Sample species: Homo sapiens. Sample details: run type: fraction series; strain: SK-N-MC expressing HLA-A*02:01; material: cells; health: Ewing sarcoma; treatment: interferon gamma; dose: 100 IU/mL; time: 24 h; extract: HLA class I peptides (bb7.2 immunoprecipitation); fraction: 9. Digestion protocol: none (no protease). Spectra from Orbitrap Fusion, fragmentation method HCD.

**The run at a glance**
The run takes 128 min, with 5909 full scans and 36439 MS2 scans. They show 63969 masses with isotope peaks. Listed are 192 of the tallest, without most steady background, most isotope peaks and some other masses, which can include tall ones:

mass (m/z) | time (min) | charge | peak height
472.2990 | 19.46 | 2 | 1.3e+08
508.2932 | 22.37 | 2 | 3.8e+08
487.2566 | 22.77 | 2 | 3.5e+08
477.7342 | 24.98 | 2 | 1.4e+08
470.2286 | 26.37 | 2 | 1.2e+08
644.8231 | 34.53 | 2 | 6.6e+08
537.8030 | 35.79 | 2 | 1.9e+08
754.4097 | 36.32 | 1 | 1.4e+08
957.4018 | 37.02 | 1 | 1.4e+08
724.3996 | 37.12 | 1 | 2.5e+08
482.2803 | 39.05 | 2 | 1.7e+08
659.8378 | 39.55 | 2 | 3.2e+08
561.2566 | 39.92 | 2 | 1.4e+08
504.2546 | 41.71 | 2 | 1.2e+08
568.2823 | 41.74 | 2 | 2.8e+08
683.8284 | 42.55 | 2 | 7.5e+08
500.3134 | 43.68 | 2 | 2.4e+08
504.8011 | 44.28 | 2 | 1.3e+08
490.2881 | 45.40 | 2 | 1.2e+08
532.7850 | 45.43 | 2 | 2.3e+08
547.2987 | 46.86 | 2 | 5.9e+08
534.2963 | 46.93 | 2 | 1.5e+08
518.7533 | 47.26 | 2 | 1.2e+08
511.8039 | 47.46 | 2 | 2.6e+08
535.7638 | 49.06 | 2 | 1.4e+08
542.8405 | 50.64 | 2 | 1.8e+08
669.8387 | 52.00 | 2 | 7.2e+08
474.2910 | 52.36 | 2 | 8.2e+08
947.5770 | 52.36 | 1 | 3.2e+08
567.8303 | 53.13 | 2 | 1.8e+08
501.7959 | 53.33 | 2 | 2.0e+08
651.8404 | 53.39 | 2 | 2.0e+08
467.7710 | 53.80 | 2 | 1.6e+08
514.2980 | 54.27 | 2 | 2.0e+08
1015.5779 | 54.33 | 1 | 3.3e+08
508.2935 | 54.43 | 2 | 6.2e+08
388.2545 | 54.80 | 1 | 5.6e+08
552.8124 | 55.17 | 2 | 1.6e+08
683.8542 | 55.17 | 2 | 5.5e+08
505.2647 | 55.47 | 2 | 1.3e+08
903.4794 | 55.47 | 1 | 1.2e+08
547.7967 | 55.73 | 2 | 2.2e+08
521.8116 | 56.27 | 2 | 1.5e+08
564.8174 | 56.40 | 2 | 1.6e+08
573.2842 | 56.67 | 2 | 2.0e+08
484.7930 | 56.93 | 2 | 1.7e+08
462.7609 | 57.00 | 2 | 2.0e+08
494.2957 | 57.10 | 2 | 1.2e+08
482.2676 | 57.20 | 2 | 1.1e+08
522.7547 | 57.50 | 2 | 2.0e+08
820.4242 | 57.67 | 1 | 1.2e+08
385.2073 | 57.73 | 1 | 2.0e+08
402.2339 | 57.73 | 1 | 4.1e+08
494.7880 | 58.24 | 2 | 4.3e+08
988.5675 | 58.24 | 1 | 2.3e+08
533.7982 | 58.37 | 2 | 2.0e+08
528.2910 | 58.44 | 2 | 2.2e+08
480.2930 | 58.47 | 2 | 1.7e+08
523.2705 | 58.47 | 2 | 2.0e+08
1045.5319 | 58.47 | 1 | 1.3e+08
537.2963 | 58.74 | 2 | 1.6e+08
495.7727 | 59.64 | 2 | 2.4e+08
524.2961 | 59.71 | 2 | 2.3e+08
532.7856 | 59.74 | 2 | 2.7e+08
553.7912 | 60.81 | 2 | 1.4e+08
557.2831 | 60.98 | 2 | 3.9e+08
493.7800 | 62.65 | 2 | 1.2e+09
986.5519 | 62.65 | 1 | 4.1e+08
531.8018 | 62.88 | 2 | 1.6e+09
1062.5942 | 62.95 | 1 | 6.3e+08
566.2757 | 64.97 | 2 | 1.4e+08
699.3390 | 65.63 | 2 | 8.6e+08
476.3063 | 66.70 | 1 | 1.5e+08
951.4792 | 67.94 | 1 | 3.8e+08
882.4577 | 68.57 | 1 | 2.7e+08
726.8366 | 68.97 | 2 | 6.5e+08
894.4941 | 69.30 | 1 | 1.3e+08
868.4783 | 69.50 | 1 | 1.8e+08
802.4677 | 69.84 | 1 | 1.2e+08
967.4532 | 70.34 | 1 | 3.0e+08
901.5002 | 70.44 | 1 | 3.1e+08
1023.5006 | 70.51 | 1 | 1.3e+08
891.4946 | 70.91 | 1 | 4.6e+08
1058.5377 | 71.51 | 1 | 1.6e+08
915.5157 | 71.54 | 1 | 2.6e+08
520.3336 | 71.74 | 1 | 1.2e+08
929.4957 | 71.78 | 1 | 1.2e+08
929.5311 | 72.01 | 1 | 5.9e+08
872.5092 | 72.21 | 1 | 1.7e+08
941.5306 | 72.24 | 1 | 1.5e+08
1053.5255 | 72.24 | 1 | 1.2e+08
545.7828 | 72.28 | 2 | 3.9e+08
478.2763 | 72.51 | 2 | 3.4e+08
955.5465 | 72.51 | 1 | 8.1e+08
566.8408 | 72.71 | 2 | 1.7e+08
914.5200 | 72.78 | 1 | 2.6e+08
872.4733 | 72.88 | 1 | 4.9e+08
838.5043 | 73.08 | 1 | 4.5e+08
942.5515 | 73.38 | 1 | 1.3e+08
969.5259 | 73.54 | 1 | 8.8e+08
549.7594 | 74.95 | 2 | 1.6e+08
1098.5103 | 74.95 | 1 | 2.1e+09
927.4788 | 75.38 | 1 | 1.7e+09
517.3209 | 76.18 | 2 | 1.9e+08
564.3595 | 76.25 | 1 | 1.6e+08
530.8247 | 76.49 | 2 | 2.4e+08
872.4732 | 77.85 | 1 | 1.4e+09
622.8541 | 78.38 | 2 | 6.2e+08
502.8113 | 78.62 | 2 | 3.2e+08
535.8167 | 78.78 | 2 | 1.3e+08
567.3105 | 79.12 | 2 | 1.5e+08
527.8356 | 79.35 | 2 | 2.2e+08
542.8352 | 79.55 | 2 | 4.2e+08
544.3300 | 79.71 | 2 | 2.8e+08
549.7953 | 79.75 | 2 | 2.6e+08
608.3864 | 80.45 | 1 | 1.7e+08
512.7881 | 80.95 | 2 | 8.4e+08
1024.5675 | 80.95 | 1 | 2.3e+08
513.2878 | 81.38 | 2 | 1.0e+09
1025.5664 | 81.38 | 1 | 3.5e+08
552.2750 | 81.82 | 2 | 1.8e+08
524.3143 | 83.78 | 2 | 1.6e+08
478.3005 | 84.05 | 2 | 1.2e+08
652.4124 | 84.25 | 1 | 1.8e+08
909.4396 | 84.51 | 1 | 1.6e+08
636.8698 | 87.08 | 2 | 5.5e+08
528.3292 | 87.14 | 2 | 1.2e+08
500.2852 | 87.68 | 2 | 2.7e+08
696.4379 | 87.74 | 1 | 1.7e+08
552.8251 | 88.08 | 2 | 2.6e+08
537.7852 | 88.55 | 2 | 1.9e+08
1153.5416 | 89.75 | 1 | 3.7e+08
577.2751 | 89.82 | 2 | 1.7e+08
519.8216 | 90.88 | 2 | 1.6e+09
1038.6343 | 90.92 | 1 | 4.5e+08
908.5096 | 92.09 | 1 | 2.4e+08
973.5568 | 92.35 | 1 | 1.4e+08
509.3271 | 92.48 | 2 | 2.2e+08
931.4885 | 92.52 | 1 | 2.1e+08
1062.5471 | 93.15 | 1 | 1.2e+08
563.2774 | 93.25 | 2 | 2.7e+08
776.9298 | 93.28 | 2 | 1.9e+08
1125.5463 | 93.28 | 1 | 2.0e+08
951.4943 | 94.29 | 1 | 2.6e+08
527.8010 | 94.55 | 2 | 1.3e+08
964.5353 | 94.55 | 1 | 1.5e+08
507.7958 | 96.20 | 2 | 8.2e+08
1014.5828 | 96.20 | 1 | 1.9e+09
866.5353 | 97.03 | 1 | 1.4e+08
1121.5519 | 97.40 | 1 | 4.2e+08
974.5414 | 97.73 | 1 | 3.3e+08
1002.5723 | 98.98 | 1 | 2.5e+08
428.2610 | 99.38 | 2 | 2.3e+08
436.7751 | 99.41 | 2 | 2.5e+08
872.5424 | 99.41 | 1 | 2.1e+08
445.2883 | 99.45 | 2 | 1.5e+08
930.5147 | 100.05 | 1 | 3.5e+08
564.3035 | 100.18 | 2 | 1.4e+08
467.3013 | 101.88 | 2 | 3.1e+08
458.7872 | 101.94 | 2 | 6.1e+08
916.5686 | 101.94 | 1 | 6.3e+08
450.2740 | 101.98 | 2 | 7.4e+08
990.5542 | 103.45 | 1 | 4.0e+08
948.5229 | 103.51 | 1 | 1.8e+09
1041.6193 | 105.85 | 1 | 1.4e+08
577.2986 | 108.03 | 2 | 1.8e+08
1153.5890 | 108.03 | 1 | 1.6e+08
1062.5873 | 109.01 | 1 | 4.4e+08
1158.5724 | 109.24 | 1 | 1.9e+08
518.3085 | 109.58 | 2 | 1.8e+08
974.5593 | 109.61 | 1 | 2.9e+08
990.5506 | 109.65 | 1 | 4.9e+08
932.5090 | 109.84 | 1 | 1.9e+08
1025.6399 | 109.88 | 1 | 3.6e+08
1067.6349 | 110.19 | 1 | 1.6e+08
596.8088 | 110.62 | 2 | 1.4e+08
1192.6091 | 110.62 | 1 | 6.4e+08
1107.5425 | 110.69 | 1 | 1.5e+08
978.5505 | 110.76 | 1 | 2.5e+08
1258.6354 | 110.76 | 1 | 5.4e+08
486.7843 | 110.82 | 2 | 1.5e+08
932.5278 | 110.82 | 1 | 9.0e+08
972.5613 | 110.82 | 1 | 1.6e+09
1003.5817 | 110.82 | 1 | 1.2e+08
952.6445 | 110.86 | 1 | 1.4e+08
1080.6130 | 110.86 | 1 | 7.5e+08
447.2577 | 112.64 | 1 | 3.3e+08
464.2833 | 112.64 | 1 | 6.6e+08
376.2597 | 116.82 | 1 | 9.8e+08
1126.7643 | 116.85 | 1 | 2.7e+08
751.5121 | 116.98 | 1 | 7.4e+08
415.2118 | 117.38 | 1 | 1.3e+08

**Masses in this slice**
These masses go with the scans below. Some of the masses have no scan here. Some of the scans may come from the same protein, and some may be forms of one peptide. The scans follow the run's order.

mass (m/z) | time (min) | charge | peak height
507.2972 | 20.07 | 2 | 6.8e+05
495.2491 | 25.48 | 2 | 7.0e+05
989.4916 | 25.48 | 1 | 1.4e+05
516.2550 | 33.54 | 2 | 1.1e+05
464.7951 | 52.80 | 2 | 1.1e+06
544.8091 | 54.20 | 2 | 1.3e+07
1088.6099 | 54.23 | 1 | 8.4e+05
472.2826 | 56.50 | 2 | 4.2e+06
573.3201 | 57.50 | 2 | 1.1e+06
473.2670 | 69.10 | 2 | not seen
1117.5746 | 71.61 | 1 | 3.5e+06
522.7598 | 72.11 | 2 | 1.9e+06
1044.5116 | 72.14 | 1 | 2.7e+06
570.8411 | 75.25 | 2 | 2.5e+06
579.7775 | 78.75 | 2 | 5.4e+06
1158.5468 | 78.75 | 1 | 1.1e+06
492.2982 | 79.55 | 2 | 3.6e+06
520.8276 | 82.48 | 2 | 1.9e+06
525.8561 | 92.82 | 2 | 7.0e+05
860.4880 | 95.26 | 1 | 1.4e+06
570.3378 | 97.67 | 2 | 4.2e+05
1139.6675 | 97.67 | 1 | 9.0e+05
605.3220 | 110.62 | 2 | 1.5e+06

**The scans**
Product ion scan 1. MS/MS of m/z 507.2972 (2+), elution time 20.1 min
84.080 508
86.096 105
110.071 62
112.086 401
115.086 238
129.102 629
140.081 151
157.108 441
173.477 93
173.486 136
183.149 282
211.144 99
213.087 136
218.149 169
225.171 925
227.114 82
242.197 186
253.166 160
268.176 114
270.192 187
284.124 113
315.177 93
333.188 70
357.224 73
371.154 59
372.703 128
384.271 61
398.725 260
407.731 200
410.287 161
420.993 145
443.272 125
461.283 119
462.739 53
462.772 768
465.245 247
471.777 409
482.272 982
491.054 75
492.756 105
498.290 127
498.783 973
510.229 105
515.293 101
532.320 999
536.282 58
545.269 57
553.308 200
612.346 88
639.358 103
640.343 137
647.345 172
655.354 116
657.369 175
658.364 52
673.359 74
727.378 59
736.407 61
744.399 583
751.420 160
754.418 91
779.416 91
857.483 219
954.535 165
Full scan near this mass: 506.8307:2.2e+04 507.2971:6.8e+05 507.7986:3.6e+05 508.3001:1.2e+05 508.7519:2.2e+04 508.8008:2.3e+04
Rank 1: RLPDASRKA - near certain, 99%
Ion assignments:
218.149: y2
461.283: y4
532.320: y5
647.345: y6
744.399: y7
372.703: y7(2+)
857.483: y8
270.192: b2
482.272: b4
553.308: b5
640.343: b6
398.725: b7(2+)
462.772: b8(2+)
357.224: y3-NH3
443.272: y4-H2O
515.293: y5-NH3
727.378: y7-NH3
253.166: b2-NH3
465.245: b4-NH3
536.282: b5-NH3
779.416: b7-NH3
242.197: a2
612.346: a6
498.290: p-H2O(2+)
498.783: p-NH3(2+)
183.149: int(LP-CO)
211.144: int(LP)
213.087: int(PD)
284.124: int(PDA)
315.177: int(ASR)
371.154: int(PDAS)
655.354: int(PDASRK)
84.080: imm(K-NH3)
86.096: imm(L/I)
112.086: imm(R-NH3)

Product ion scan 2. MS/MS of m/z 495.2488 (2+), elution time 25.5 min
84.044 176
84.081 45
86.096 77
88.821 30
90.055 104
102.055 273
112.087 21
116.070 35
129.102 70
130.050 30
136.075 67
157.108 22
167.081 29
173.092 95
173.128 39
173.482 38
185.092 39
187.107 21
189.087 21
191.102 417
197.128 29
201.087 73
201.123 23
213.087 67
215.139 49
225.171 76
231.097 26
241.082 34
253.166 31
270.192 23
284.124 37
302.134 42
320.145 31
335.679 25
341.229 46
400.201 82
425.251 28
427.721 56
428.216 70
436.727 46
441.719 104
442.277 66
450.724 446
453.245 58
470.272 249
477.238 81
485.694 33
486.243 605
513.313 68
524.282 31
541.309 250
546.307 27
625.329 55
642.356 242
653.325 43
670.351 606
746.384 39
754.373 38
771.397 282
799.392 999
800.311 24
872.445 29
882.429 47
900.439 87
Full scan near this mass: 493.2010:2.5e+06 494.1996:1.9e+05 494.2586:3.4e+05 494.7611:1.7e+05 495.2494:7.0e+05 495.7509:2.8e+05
Rank 1: RLAEAEETA - near certain, 99%
Ion assignments:
90.055: y1
191.102: y2
320.145: y3
270.192: b2
341.229: b3
470.272: b4
541.309: b5
670.351: b6
335.679: b6(2+)
799.392: b7
400.201: b7(2+)
900.439: b8
450.724: b8(2+)
173.092: y2-H2O
302.134: y3-H2O
253.166: b2-NH3
453.245: b4-NH3
524.282: b5-NH3
653.325: b6-NH3
882.429: b8-H2O
441.719: b8-H2O(2+)
442.277: a4
513.313: a5
642.356: a6
771.397: a7
872.445: a8
486.243: p-H2O(2+)
201.087: int(AE)
213.087: int(ET-H2O)
231.097: int(ET)
84.044: imm(E-H2O)
86.096: imm(L/I)
102.055: imm(E)
112.087: imm(R-NH3)

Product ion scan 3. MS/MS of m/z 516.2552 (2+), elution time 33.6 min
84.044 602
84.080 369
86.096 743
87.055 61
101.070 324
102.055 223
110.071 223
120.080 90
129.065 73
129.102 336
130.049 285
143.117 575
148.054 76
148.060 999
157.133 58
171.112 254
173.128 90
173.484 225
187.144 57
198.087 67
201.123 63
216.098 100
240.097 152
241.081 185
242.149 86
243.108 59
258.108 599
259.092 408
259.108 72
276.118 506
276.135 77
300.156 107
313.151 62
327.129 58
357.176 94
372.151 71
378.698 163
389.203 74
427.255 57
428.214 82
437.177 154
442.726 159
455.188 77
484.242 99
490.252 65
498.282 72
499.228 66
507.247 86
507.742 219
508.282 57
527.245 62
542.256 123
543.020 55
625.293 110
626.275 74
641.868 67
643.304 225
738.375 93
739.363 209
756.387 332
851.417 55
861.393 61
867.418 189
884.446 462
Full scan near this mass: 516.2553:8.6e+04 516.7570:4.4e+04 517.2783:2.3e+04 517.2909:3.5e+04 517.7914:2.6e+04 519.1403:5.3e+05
Rank 1: AVEQNTLQE - near certain, 99%
Ion assignments:
148.060: y1
276.118: y2
389.203: y3
490.252: y4
861.393: y7
171.112: b2
300.156: b3
428.214: b4
542.256: b5
643.304: b6
756.387: b7
884.446: b8
130.049: y1-H2O
258.108: y2-H2O
259.092: y2-NH3
625.293: b6-H2O
626.275: b6-NH3
738.375: b7-H2O
739.363: b7-NH3
867.418: b8-NH3
143.117: a2
507.247: p-H2O(2+)
507.742: p-NH3(2+)
198.087: int(NT-H2O)
216.098: int(NT)
242.149: int(LQ)
243.108: int(QN)
357.176: int(VEQ)
372.151: int(EQN)
84.044: imm(E-H2O)
86.096: imm(L/I)
87.055: imm(N)
101.070: imm(Q)
102.055: imm(E)

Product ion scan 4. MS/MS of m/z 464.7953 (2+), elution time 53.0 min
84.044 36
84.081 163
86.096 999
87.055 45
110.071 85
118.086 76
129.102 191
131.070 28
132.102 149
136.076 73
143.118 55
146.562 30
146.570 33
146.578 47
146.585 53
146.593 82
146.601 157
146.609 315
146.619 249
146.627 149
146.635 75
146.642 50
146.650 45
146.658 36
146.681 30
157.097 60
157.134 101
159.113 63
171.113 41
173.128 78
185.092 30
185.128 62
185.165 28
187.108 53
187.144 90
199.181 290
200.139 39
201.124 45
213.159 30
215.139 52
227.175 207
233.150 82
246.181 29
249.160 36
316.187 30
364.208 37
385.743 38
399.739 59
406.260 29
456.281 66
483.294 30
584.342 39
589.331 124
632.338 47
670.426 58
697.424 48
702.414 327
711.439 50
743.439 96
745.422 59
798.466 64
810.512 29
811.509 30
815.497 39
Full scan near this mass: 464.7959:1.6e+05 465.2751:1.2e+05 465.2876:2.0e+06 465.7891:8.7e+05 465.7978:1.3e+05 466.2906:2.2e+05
Rank 1: LLLGTNAKV - toss-up, 55% or LLLNAKGTV - long shot, 25% or another sequence or form - long shot, 20%
Ion assignments (best match):
118.086: y1
246.181: y2
589.331: y6
702.414: y7
815.497: y8
227.175: b2
811.509: b8
406.260: b8(2+)
798.466: y8-NH3
399.739: y8-NH3(2+)
199.181: a2
456.281: p-NH3(2+)
84.081: imm(K-NH3)
86.096: imm(L/I)
87.055: imm(N)

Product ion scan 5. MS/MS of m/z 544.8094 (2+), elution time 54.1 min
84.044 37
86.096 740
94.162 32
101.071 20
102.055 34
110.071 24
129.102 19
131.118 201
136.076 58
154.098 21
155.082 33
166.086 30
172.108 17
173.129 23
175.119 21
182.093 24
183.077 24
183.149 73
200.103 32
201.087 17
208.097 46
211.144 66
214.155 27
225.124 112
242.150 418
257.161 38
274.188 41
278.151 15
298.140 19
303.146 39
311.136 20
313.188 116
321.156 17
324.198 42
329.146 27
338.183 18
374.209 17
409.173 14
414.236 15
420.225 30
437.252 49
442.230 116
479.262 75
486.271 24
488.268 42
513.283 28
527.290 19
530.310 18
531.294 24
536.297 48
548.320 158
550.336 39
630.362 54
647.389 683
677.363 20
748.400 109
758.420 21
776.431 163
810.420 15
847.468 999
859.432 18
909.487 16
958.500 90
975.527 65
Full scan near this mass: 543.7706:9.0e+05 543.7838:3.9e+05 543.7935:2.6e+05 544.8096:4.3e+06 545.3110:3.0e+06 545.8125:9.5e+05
Rank 1: IQAEPLYRV - near certain, 99%
Ion assignments:
274.188: y2
437.252: y3
550.336: y4
647.389: y5
324.198: y5(2+)
776.431: y6
847.468: y7
975.527: y8
488.268: y8(2+)
242.150: b2
313.188: b3
442.230: b4
486.271: b8(2+)
257.161: y2-NH3
420.225: y3-NH3
630.362: y5-NH3
758.420: y6-H2O
958.500: y8-NH3
479.262: y8-H2O(2+)
225.124: b2-NH3
214.155: a2
414.236: a4
536.297: p-NH3(2+)
172.108: int(QA-CO)
183.077: int(AE-H2O)
183.149: int(PL-CO)
200.103: int(QA)
201.087: int(AE)
211.144: int(PL)
298.140: int(AEP)
311.136: int(QAE-H2O)
329.146: int(QAE)
374.209: int(PLY)
530.310: int(PLYR)
84.044: imm(E-H2O)
86.096: imm(L/I)
101.071: imm(Q)
102.055: imm(E)
136.076: imm(Y)

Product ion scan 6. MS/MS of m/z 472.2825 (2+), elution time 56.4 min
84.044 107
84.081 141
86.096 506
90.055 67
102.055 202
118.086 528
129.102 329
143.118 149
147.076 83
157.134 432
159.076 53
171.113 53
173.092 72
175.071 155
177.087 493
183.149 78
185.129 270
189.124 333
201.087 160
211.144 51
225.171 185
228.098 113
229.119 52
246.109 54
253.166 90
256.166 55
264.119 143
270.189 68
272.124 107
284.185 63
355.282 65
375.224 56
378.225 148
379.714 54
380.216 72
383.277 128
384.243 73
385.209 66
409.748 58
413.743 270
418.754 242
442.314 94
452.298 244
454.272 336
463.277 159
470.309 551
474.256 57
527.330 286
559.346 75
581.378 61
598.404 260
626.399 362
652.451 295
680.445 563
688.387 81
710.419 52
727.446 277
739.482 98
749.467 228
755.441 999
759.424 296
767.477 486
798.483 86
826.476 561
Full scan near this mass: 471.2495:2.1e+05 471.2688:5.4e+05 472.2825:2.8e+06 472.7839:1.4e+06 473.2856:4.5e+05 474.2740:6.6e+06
Rank 1: RLLSGVEAV - near certain, 99%
Ion assignments:
118.086: y1
189.124: y2
474.256: y5
383.277: b3
470.309: b4
527.330: b5
626.399: b6
755.441: b7
378.225: b7(2+)
826.476: b8
413.743: b8(2+)
171.113: y2-H2O
253.166: b2-NH3
452.298: b4-H2O
355.282: a3
442.314: a4
598.404: a6
727.446: a7
798.483: a8
463.277: p-H2O(2+)
173.092: int(EA-CO)
201.087: int(EA)
229.119: int(VE)
84.044: imm(E-H2O)
86.096: imm(L/I)
102.055: imm(E)
Probably mixed in: ALAEALKEV, charge 2, m/z 472.28; its peaks: b2 185.129, b3 256.166, y3 375.224, b4 385.209, y5 559.346, y6 688.387, y7 759.424

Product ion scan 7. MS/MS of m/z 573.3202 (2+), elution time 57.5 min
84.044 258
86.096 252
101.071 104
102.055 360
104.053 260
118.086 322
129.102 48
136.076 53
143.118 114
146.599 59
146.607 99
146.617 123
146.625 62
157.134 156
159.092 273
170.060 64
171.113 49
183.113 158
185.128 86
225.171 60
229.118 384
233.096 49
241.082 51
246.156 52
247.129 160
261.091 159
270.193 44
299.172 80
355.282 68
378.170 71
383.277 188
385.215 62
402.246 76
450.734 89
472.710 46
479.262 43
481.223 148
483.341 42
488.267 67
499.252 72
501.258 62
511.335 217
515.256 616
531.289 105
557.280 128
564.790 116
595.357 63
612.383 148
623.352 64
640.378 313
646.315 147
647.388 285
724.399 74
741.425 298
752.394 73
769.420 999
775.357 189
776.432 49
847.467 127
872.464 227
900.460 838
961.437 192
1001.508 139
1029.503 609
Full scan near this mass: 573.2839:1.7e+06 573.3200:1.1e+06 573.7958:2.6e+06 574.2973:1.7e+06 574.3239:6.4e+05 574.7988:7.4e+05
Relative to scan 5, this peptide measures about 57.02 Da heavier. Recurring here: scan 5's y5, y6, y7 and y8(2+). Moved by the same mass: that scan's b2 to 299.172 (b3 here), b4 to 499.252 (b5 here).
Rank 1: GIQAEPLYRV - near certain, 99%
Ion assignments:
118.086: y1
647.388: y5
776.432: y6
847.467: y7
488.267: y8(2+)
171.113: b2
299.172: b3
499.252: b5
479.262: y8-H2O(2+)
143.118: a2
84.044: imm(E-H2O)
86.096: imm(L/I)
101.071: imm(Q)
102.055: imm(E)
136.076: imm(Y)
Probably mixed in: RLIQEEMEV, charge 2, m/z 573.80; its peaks: y2 247.129, b2 270.193, y3 378.170, b3 383.277, b4 511.335, b5 640.378, b6 769.420, b7 900.460, b8 1029.503

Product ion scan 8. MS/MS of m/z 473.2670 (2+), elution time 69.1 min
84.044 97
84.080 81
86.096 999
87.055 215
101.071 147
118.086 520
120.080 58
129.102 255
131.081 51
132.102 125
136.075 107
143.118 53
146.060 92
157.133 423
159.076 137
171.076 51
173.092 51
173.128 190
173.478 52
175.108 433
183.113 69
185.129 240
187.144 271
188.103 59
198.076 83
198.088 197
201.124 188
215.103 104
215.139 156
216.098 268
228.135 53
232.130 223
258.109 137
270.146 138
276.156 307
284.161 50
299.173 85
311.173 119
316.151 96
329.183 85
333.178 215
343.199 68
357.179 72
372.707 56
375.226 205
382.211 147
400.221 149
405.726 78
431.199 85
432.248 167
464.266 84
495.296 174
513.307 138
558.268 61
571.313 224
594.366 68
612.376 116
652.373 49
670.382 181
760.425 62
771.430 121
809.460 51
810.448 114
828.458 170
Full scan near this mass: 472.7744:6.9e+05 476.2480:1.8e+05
Rank 1: TLQEVVTGV - very likely, 90%
Ion assignments:
118.086: y1
175.108: y2
276.156: y3
375.226: y4
215.139: b2
343.199: b3
571.313: b5
670.382: b6
771.430: b7
828.458: b8
652.373: b6-H2O
810.448: b8-H2O
187.144: a2
464.266: p-H2O(2+)
357.179: int(QEV)
84.044: imm(E-H2O)
86.096: imm(L/I)
101.071: imm(Q)

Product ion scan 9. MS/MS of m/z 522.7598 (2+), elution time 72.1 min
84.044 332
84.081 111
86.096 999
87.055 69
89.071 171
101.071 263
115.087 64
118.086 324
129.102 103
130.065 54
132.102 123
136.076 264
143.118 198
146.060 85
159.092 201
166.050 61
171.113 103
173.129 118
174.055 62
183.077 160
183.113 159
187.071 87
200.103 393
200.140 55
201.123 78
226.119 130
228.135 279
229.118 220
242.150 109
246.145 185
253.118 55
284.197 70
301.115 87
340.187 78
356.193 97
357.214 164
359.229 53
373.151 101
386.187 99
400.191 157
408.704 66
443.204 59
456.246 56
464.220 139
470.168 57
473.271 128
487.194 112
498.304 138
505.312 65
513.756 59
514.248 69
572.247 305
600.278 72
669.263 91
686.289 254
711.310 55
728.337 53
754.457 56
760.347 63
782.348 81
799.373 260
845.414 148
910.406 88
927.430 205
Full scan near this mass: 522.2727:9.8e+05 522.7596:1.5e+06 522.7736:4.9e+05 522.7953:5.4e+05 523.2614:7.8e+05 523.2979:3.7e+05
Rank 1: AQWGENLQV - near certain, 99%
Ion assignments:
118.086: y1
246.145: y2
359.229: y3
473.271: y4
845.414: y7
200.103: b2
443.204: b4
572.247: b5
686.289: b6
799.373: b7
927.430: b8
228.135: y2-H2O
229.118: y2-NH3
456.246: y4-NH3
183.077: b2-NH3
669.263: b6-NH3
782.348: b7-NH3
910.406: b8-NH3
513.756: p-H2O(2+)
514.248: p-NH3(2+)
187.071: int(GE)
242.150: int(LQ)
301.115: int(GEN)
356.193: int(NLQ)
373.151: int(WGE)
487.194: int(WGEN)
84.044: imm(E-H2O)
86.096: imm(L/I)
87.055: imm(N)
101.071: imm(Q)
159.092: imm(W)

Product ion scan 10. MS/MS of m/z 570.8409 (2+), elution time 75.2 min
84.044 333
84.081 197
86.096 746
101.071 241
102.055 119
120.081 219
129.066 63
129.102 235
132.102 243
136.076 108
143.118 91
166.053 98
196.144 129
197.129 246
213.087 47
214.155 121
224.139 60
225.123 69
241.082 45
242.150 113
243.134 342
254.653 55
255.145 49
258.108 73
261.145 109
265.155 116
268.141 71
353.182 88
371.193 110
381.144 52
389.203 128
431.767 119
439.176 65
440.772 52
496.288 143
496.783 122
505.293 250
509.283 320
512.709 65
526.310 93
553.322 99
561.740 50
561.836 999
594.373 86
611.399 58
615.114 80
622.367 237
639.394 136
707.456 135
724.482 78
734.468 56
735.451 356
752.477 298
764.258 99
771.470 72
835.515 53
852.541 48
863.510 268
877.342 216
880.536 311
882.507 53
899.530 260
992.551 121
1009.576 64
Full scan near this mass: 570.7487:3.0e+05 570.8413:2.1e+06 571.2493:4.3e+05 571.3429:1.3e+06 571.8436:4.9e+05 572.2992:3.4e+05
Rank 1: QLQRLLQEL - near certain, 99%
Ion assignments:
132.102: y1
261.145: y2
389.203: y3
771.470: y6
899.530: y7
242.150: b2
526.310: b4
639.394: b5
752.477: b6
880.536: b7
440.772: b7(2+)
1009.576: b8
505.293: b8(2+)
243.134: y2-H2O
371.193: y3-H2O
882.507: y7-NH3
224.139: b2-H2O
225.123: b2-NH3
353.182: b3-NH3
509.283: b4-NH3
254.653: b4-H2O(2+)
255.145: b4-NH3(2+)
622.367: b5-NH3
734.468: b6-H2O
735.451: b6-NH3
863.510: b7-NH3
431.767: b7-H2O(2+)
992.551: b8-NH3
496.288: b8-H2O(2+)
496.783: b8-NH3(2+)
101.071: a1
214.155: a2
611.399: a5
724.482: a6
852.541: a7
561.836: p-H2O(2+)
258.108: int(QE)
84.044: imm(E-H2O)
86.096: imm(L/I)
102.055: imm(E)

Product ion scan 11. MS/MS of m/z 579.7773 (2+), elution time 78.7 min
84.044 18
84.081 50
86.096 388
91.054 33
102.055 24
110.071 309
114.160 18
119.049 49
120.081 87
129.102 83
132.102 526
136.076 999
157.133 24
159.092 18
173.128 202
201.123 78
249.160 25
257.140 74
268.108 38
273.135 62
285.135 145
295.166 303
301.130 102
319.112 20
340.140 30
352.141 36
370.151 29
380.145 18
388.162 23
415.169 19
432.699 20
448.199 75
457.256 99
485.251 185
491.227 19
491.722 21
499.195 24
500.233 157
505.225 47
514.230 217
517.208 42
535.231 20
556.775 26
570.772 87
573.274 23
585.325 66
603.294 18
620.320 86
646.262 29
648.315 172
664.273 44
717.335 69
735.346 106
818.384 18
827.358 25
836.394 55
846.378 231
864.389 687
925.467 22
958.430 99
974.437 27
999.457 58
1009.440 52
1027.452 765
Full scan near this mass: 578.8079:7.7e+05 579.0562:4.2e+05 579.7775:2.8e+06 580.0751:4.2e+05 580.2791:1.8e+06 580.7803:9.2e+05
Rank 1: SLFHYSEYL - near certain, 99%
Ion assignments:
132.102: y1
295.166: y2
958.430: y7
201.123: b2
485.251: b4
648.315: b5
735.346: b6
864.389: b7
432.699: b7(2+)
1027.452: b8
514.230: b8(2+)
717.335: b6-H2O
846.378: b7-H2O
1009.440: b8-H2O
505.225: b8-H2O(2+)
173.128: a2
457.256: a4
620.320: a5
836.394: a7
999.457: a8
570.772: p-H2O(2+)
257.140: int(FH-CO)
273.135: int(HY-CO)
285.135: int(FH)
301.130: int(HY)
370.151: int(HYS-H2O)
380.145: int(YSE)
388.162: int(HYS)
448.199: int(FHY)
517.208: int(HYSE)
535.231: int(FHYS)
84.044: imm(E-H2O)
86.096: imm(L/I)
102.055: imm(E)
110.071: imm(H)
120.081: imm(F)
136.076: imm(Y)

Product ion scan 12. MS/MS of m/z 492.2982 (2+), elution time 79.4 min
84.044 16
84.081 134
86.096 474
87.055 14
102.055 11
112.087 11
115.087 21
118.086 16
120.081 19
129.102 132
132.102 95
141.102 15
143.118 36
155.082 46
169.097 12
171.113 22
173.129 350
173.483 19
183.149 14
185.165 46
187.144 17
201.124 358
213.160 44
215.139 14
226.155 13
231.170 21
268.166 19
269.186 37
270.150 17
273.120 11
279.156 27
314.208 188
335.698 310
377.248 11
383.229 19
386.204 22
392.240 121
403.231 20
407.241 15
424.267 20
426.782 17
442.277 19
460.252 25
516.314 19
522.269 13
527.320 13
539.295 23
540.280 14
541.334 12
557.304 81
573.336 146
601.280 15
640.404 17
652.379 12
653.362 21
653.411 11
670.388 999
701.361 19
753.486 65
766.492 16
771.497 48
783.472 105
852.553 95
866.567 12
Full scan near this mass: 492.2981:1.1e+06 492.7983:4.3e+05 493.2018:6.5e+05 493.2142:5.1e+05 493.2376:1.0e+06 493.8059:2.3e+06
Rank 1: SLLPGIRDL - near certain, 99%
Ion assignments:
132.102: y1
403.231: y3
516.314: y4
573.336: y5
670.388: y6
335.698: y6(2+)
783.472: y7
392.240: y7(2+)
201.124: b2
314.208: b3
386.204: y3-NH3
652.379: y6-H2O
653.362: y6-NH3
173.129: a2
143.118: int(GI-CO)
155.082: int(PG)
171.113: int(GI)
268.166: int(LPG)
424.267: int(PGIR)
539.295: int(PGIRD)
86.096: imm(L/I)
112.087: imm(R-NH3)

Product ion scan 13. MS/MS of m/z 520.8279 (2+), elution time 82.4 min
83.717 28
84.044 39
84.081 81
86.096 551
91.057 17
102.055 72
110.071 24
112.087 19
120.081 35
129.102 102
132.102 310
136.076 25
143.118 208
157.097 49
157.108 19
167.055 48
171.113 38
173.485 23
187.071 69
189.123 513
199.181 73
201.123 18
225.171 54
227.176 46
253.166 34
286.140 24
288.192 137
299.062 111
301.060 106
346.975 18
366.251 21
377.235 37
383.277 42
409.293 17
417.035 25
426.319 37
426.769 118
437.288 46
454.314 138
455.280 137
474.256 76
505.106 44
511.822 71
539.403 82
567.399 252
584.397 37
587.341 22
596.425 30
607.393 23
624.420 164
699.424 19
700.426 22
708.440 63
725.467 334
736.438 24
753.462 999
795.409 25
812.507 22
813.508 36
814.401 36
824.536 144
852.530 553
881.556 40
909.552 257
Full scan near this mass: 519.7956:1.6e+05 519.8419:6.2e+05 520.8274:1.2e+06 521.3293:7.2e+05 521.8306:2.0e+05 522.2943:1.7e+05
Rank 1: RLLAIGEVGL - near certain, 99%
Ion assignments:
132.102: y1
189.123: y2
288.192: y3
474.256: y5
587.341: y6
383.277: b3
454.314: b4
567.399: b5
624.420: b6
753.462: b7
377.235: b7(2+)
852.530: b8
426.769: b8(2+)
909.552: b9
455.280: b9(2+)
171.113: y2-H2O
253.166: b2-NH3
366.251: b3-NH3
437.288: b4-NH3
607.393: b6-NH3
736.438: b7-NH3
426.319: a4
539.403: a5
596.425: a6
725.467: a7
824.536: a8
881.556: a9
511.822: p-H2O(2+)
129.102: int(VG-CO)
157.097: int(VG)
187.071: int(GE)
199.181: int(LL-CO)
227.176: int(LL)
286.140: int(GEV)
84.044: imm(E-H2O)
86.096: imm(L/I)
102.055: imm(E)
112.087: imm(R-NH3)

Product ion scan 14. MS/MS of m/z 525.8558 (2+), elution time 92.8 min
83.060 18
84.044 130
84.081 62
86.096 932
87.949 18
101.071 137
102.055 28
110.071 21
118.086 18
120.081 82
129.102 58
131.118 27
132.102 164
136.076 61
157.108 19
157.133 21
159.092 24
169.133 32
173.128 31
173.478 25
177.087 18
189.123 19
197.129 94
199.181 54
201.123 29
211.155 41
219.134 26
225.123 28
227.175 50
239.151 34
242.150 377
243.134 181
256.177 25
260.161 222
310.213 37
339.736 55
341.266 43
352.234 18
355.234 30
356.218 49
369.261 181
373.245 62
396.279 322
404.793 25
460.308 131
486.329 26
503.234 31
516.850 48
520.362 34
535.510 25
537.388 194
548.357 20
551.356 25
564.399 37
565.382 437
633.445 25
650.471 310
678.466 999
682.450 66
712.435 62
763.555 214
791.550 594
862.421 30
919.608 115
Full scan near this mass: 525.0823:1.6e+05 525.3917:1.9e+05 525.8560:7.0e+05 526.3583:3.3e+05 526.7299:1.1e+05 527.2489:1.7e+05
Rank 1: RVIPVLLQL - near certain, 99%
Ion assignments:
132.102: y1
260.161: y2
373.245: y3
486.329: y4
682.450: y6
256.177: b2
369.261: b3
565.382: b5
678.466: b6
339.736: b6(2+)
791.550: b7
396.279: b7(2+)
919.608: b8
460.308: b8(2+)
242.150: y2-H2O
243.134: y2-NH3
355.234: y3-H2O
356.218: y3-NH3
239.151: b2-NH3
352.234: b3-NH3
548.357: b5-NH3
341.266: a3
537.388: a5
650.471: a6
763.555: a7
516.850: p-H2O(2+)
169.133: int(PV-CO)
197.129: int(PV)
199.181: int(LL-CO)
227.175: int(LL)
310.213: int(VIP)
551.356: int(PVLLQ)
84.044: imm(Q-NH3)
86.096: imm(L/I)
101.071: imm(Q)

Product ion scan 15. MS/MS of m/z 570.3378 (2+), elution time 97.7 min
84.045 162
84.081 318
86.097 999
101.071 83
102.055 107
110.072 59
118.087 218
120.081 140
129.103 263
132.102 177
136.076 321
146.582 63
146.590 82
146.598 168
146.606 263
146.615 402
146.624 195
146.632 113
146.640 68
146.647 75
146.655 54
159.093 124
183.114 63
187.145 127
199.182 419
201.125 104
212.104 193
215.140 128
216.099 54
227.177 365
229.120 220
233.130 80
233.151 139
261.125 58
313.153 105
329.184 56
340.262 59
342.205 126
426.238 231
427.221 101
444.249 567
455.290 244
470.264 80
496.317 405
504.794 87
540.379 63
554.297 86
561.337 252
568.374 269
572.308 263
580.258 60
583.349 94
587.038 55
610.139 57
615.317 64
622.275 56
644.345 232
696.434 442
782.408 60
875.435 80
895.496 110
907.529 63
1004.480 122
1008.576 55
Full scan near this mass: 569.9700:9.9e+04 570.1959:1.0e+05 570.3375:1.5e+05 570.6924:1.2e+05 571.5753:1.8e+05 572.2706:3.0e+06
Rank 1: LLIDIQPNTL - near certain, 99%
Ion assignments:
132.102: y1
233.151: y2
444.249: y4
572.308: y5
227.177: b2
340.262: b3
455.290: b4
568.374: b5
696.434: b6
907.529: b8
1008.576: b9
215.140: y2-H2O
329.184: y3-H2O
426.238: y4-H2O
427.221: y4-NH3
554.297: y5-H2O
782.408: y7-H2O
895.496: y8-H2O
199.182: a2
540.379: a5
561.337: p-H2O(2+)
201.125: int(ID-CO)
212.104: int(PN)
216.099: int(NT)
229.120: int(ID)
313.153: int(PNT)
342.205: int(LID)
470.264: int(IDIQ)
84.045: imm(Q-NH3)
86.097: imm(L/I)
101.071: imm(Q)

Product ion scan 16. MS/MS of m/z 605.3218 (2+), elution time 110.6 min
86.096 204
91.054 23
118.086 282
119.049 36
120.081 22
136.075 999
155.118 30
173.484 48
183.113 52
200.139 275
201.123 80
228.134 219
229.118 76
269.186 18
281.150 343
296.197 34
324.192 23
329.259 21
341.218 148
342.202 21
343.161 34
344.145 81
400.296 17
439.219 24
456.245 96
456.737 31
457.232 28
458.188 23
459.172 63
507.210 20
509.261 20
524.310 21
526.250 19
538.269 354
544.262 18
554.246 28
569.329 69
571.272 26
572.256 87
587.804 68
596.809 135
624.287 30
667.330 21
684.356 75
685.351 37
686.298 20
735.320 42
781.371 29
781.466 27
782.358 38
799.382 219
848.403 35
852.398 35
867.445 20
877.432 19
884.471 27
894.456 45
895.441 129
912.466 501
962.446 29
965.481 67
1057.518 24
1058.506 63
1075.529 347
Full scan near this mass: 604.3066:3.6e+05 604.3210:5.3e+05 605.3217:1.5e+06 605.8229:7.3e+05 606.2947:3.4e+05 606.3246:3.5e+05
Rank 1: no reliable match

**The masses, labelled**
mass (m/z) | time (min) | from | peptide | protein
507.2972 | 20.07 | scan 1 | RLPDASRKA | MAP1A
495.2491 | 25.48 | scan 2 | RLAEAEETA | CCAR2
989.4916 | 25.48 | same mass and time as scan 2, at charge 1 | RLAEAEETA | CCAR2
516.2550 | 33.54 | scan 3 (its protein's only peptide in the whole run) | AVEQNTLQE | SH3BGRL3 (rests on one peptide)
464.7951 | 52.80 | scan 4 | LLLGTNAKV (uncertain) | INTS2, if the peptide is right
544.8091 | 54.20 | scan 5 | IQAEPLYRV | MAP1A
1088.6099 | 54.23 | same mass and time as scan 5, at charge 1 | IQAEPLYRV | MAP1A
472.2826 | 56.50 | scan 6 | RLLSGVEAV | INTS2
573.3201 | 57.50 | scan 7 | GIQAEPLYRV | MAP1A
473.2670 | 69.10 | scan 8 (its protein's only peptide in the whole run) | TLQEVVTGV | AGK (rests on one peptide)
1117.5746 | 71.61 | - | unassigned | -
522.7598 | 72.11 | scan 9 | AQWGENLQV | MAP1A
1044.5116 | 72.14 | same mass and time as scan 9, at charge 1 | AQWGENLQV | MAP1A
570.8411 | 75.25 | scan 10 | QLQRLLQEL | CCAR2
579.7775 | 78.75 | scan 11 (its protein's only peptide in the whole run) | SLFHYSEYL | ICMT (rests on one peptide)
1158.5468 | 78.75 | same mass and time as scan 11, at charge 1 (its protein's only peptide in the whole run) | SLFHYSEYL | ICMT (rests on one peptide)
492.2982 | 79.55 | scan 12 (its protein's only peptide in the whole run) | SLLPGIRDL | NPEPPS (rests on one peptide)
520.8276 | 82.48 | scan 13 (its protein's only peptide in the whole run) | RLLAIGEVGL | TATDN3 (rests on one peptide)
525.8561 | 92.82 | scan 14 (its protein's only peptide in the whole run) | RVIPVLLQL | SCYL3 (rests on one peptide)
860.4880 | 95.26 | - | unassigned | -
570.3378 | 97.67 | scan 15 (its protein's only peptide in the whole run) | LLIDIQPNTL | SYNPO (rests on one peptide)
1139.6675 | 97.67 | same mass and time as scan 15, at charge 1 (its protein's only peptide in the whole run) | LLIDIQPNTL | SYNPO (rests on one peptide)
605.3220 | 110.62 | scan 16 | unassigned | -

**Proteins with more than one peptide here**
- Scans 1, 5, 7 and 9: 4 peptides of Microtubule-associated protein 1A (MAP1A, P78559). These scans cover residues 144-152, 170-179 and 2745-2753 of its 2803 residues.
- Scans 2 and 10: 2 peptides of Cell cycle and apoptosis regulator protein 2 (CCAR2, Q8N163). These scans cover residues 867-875 and 884-892 of its 923 residues.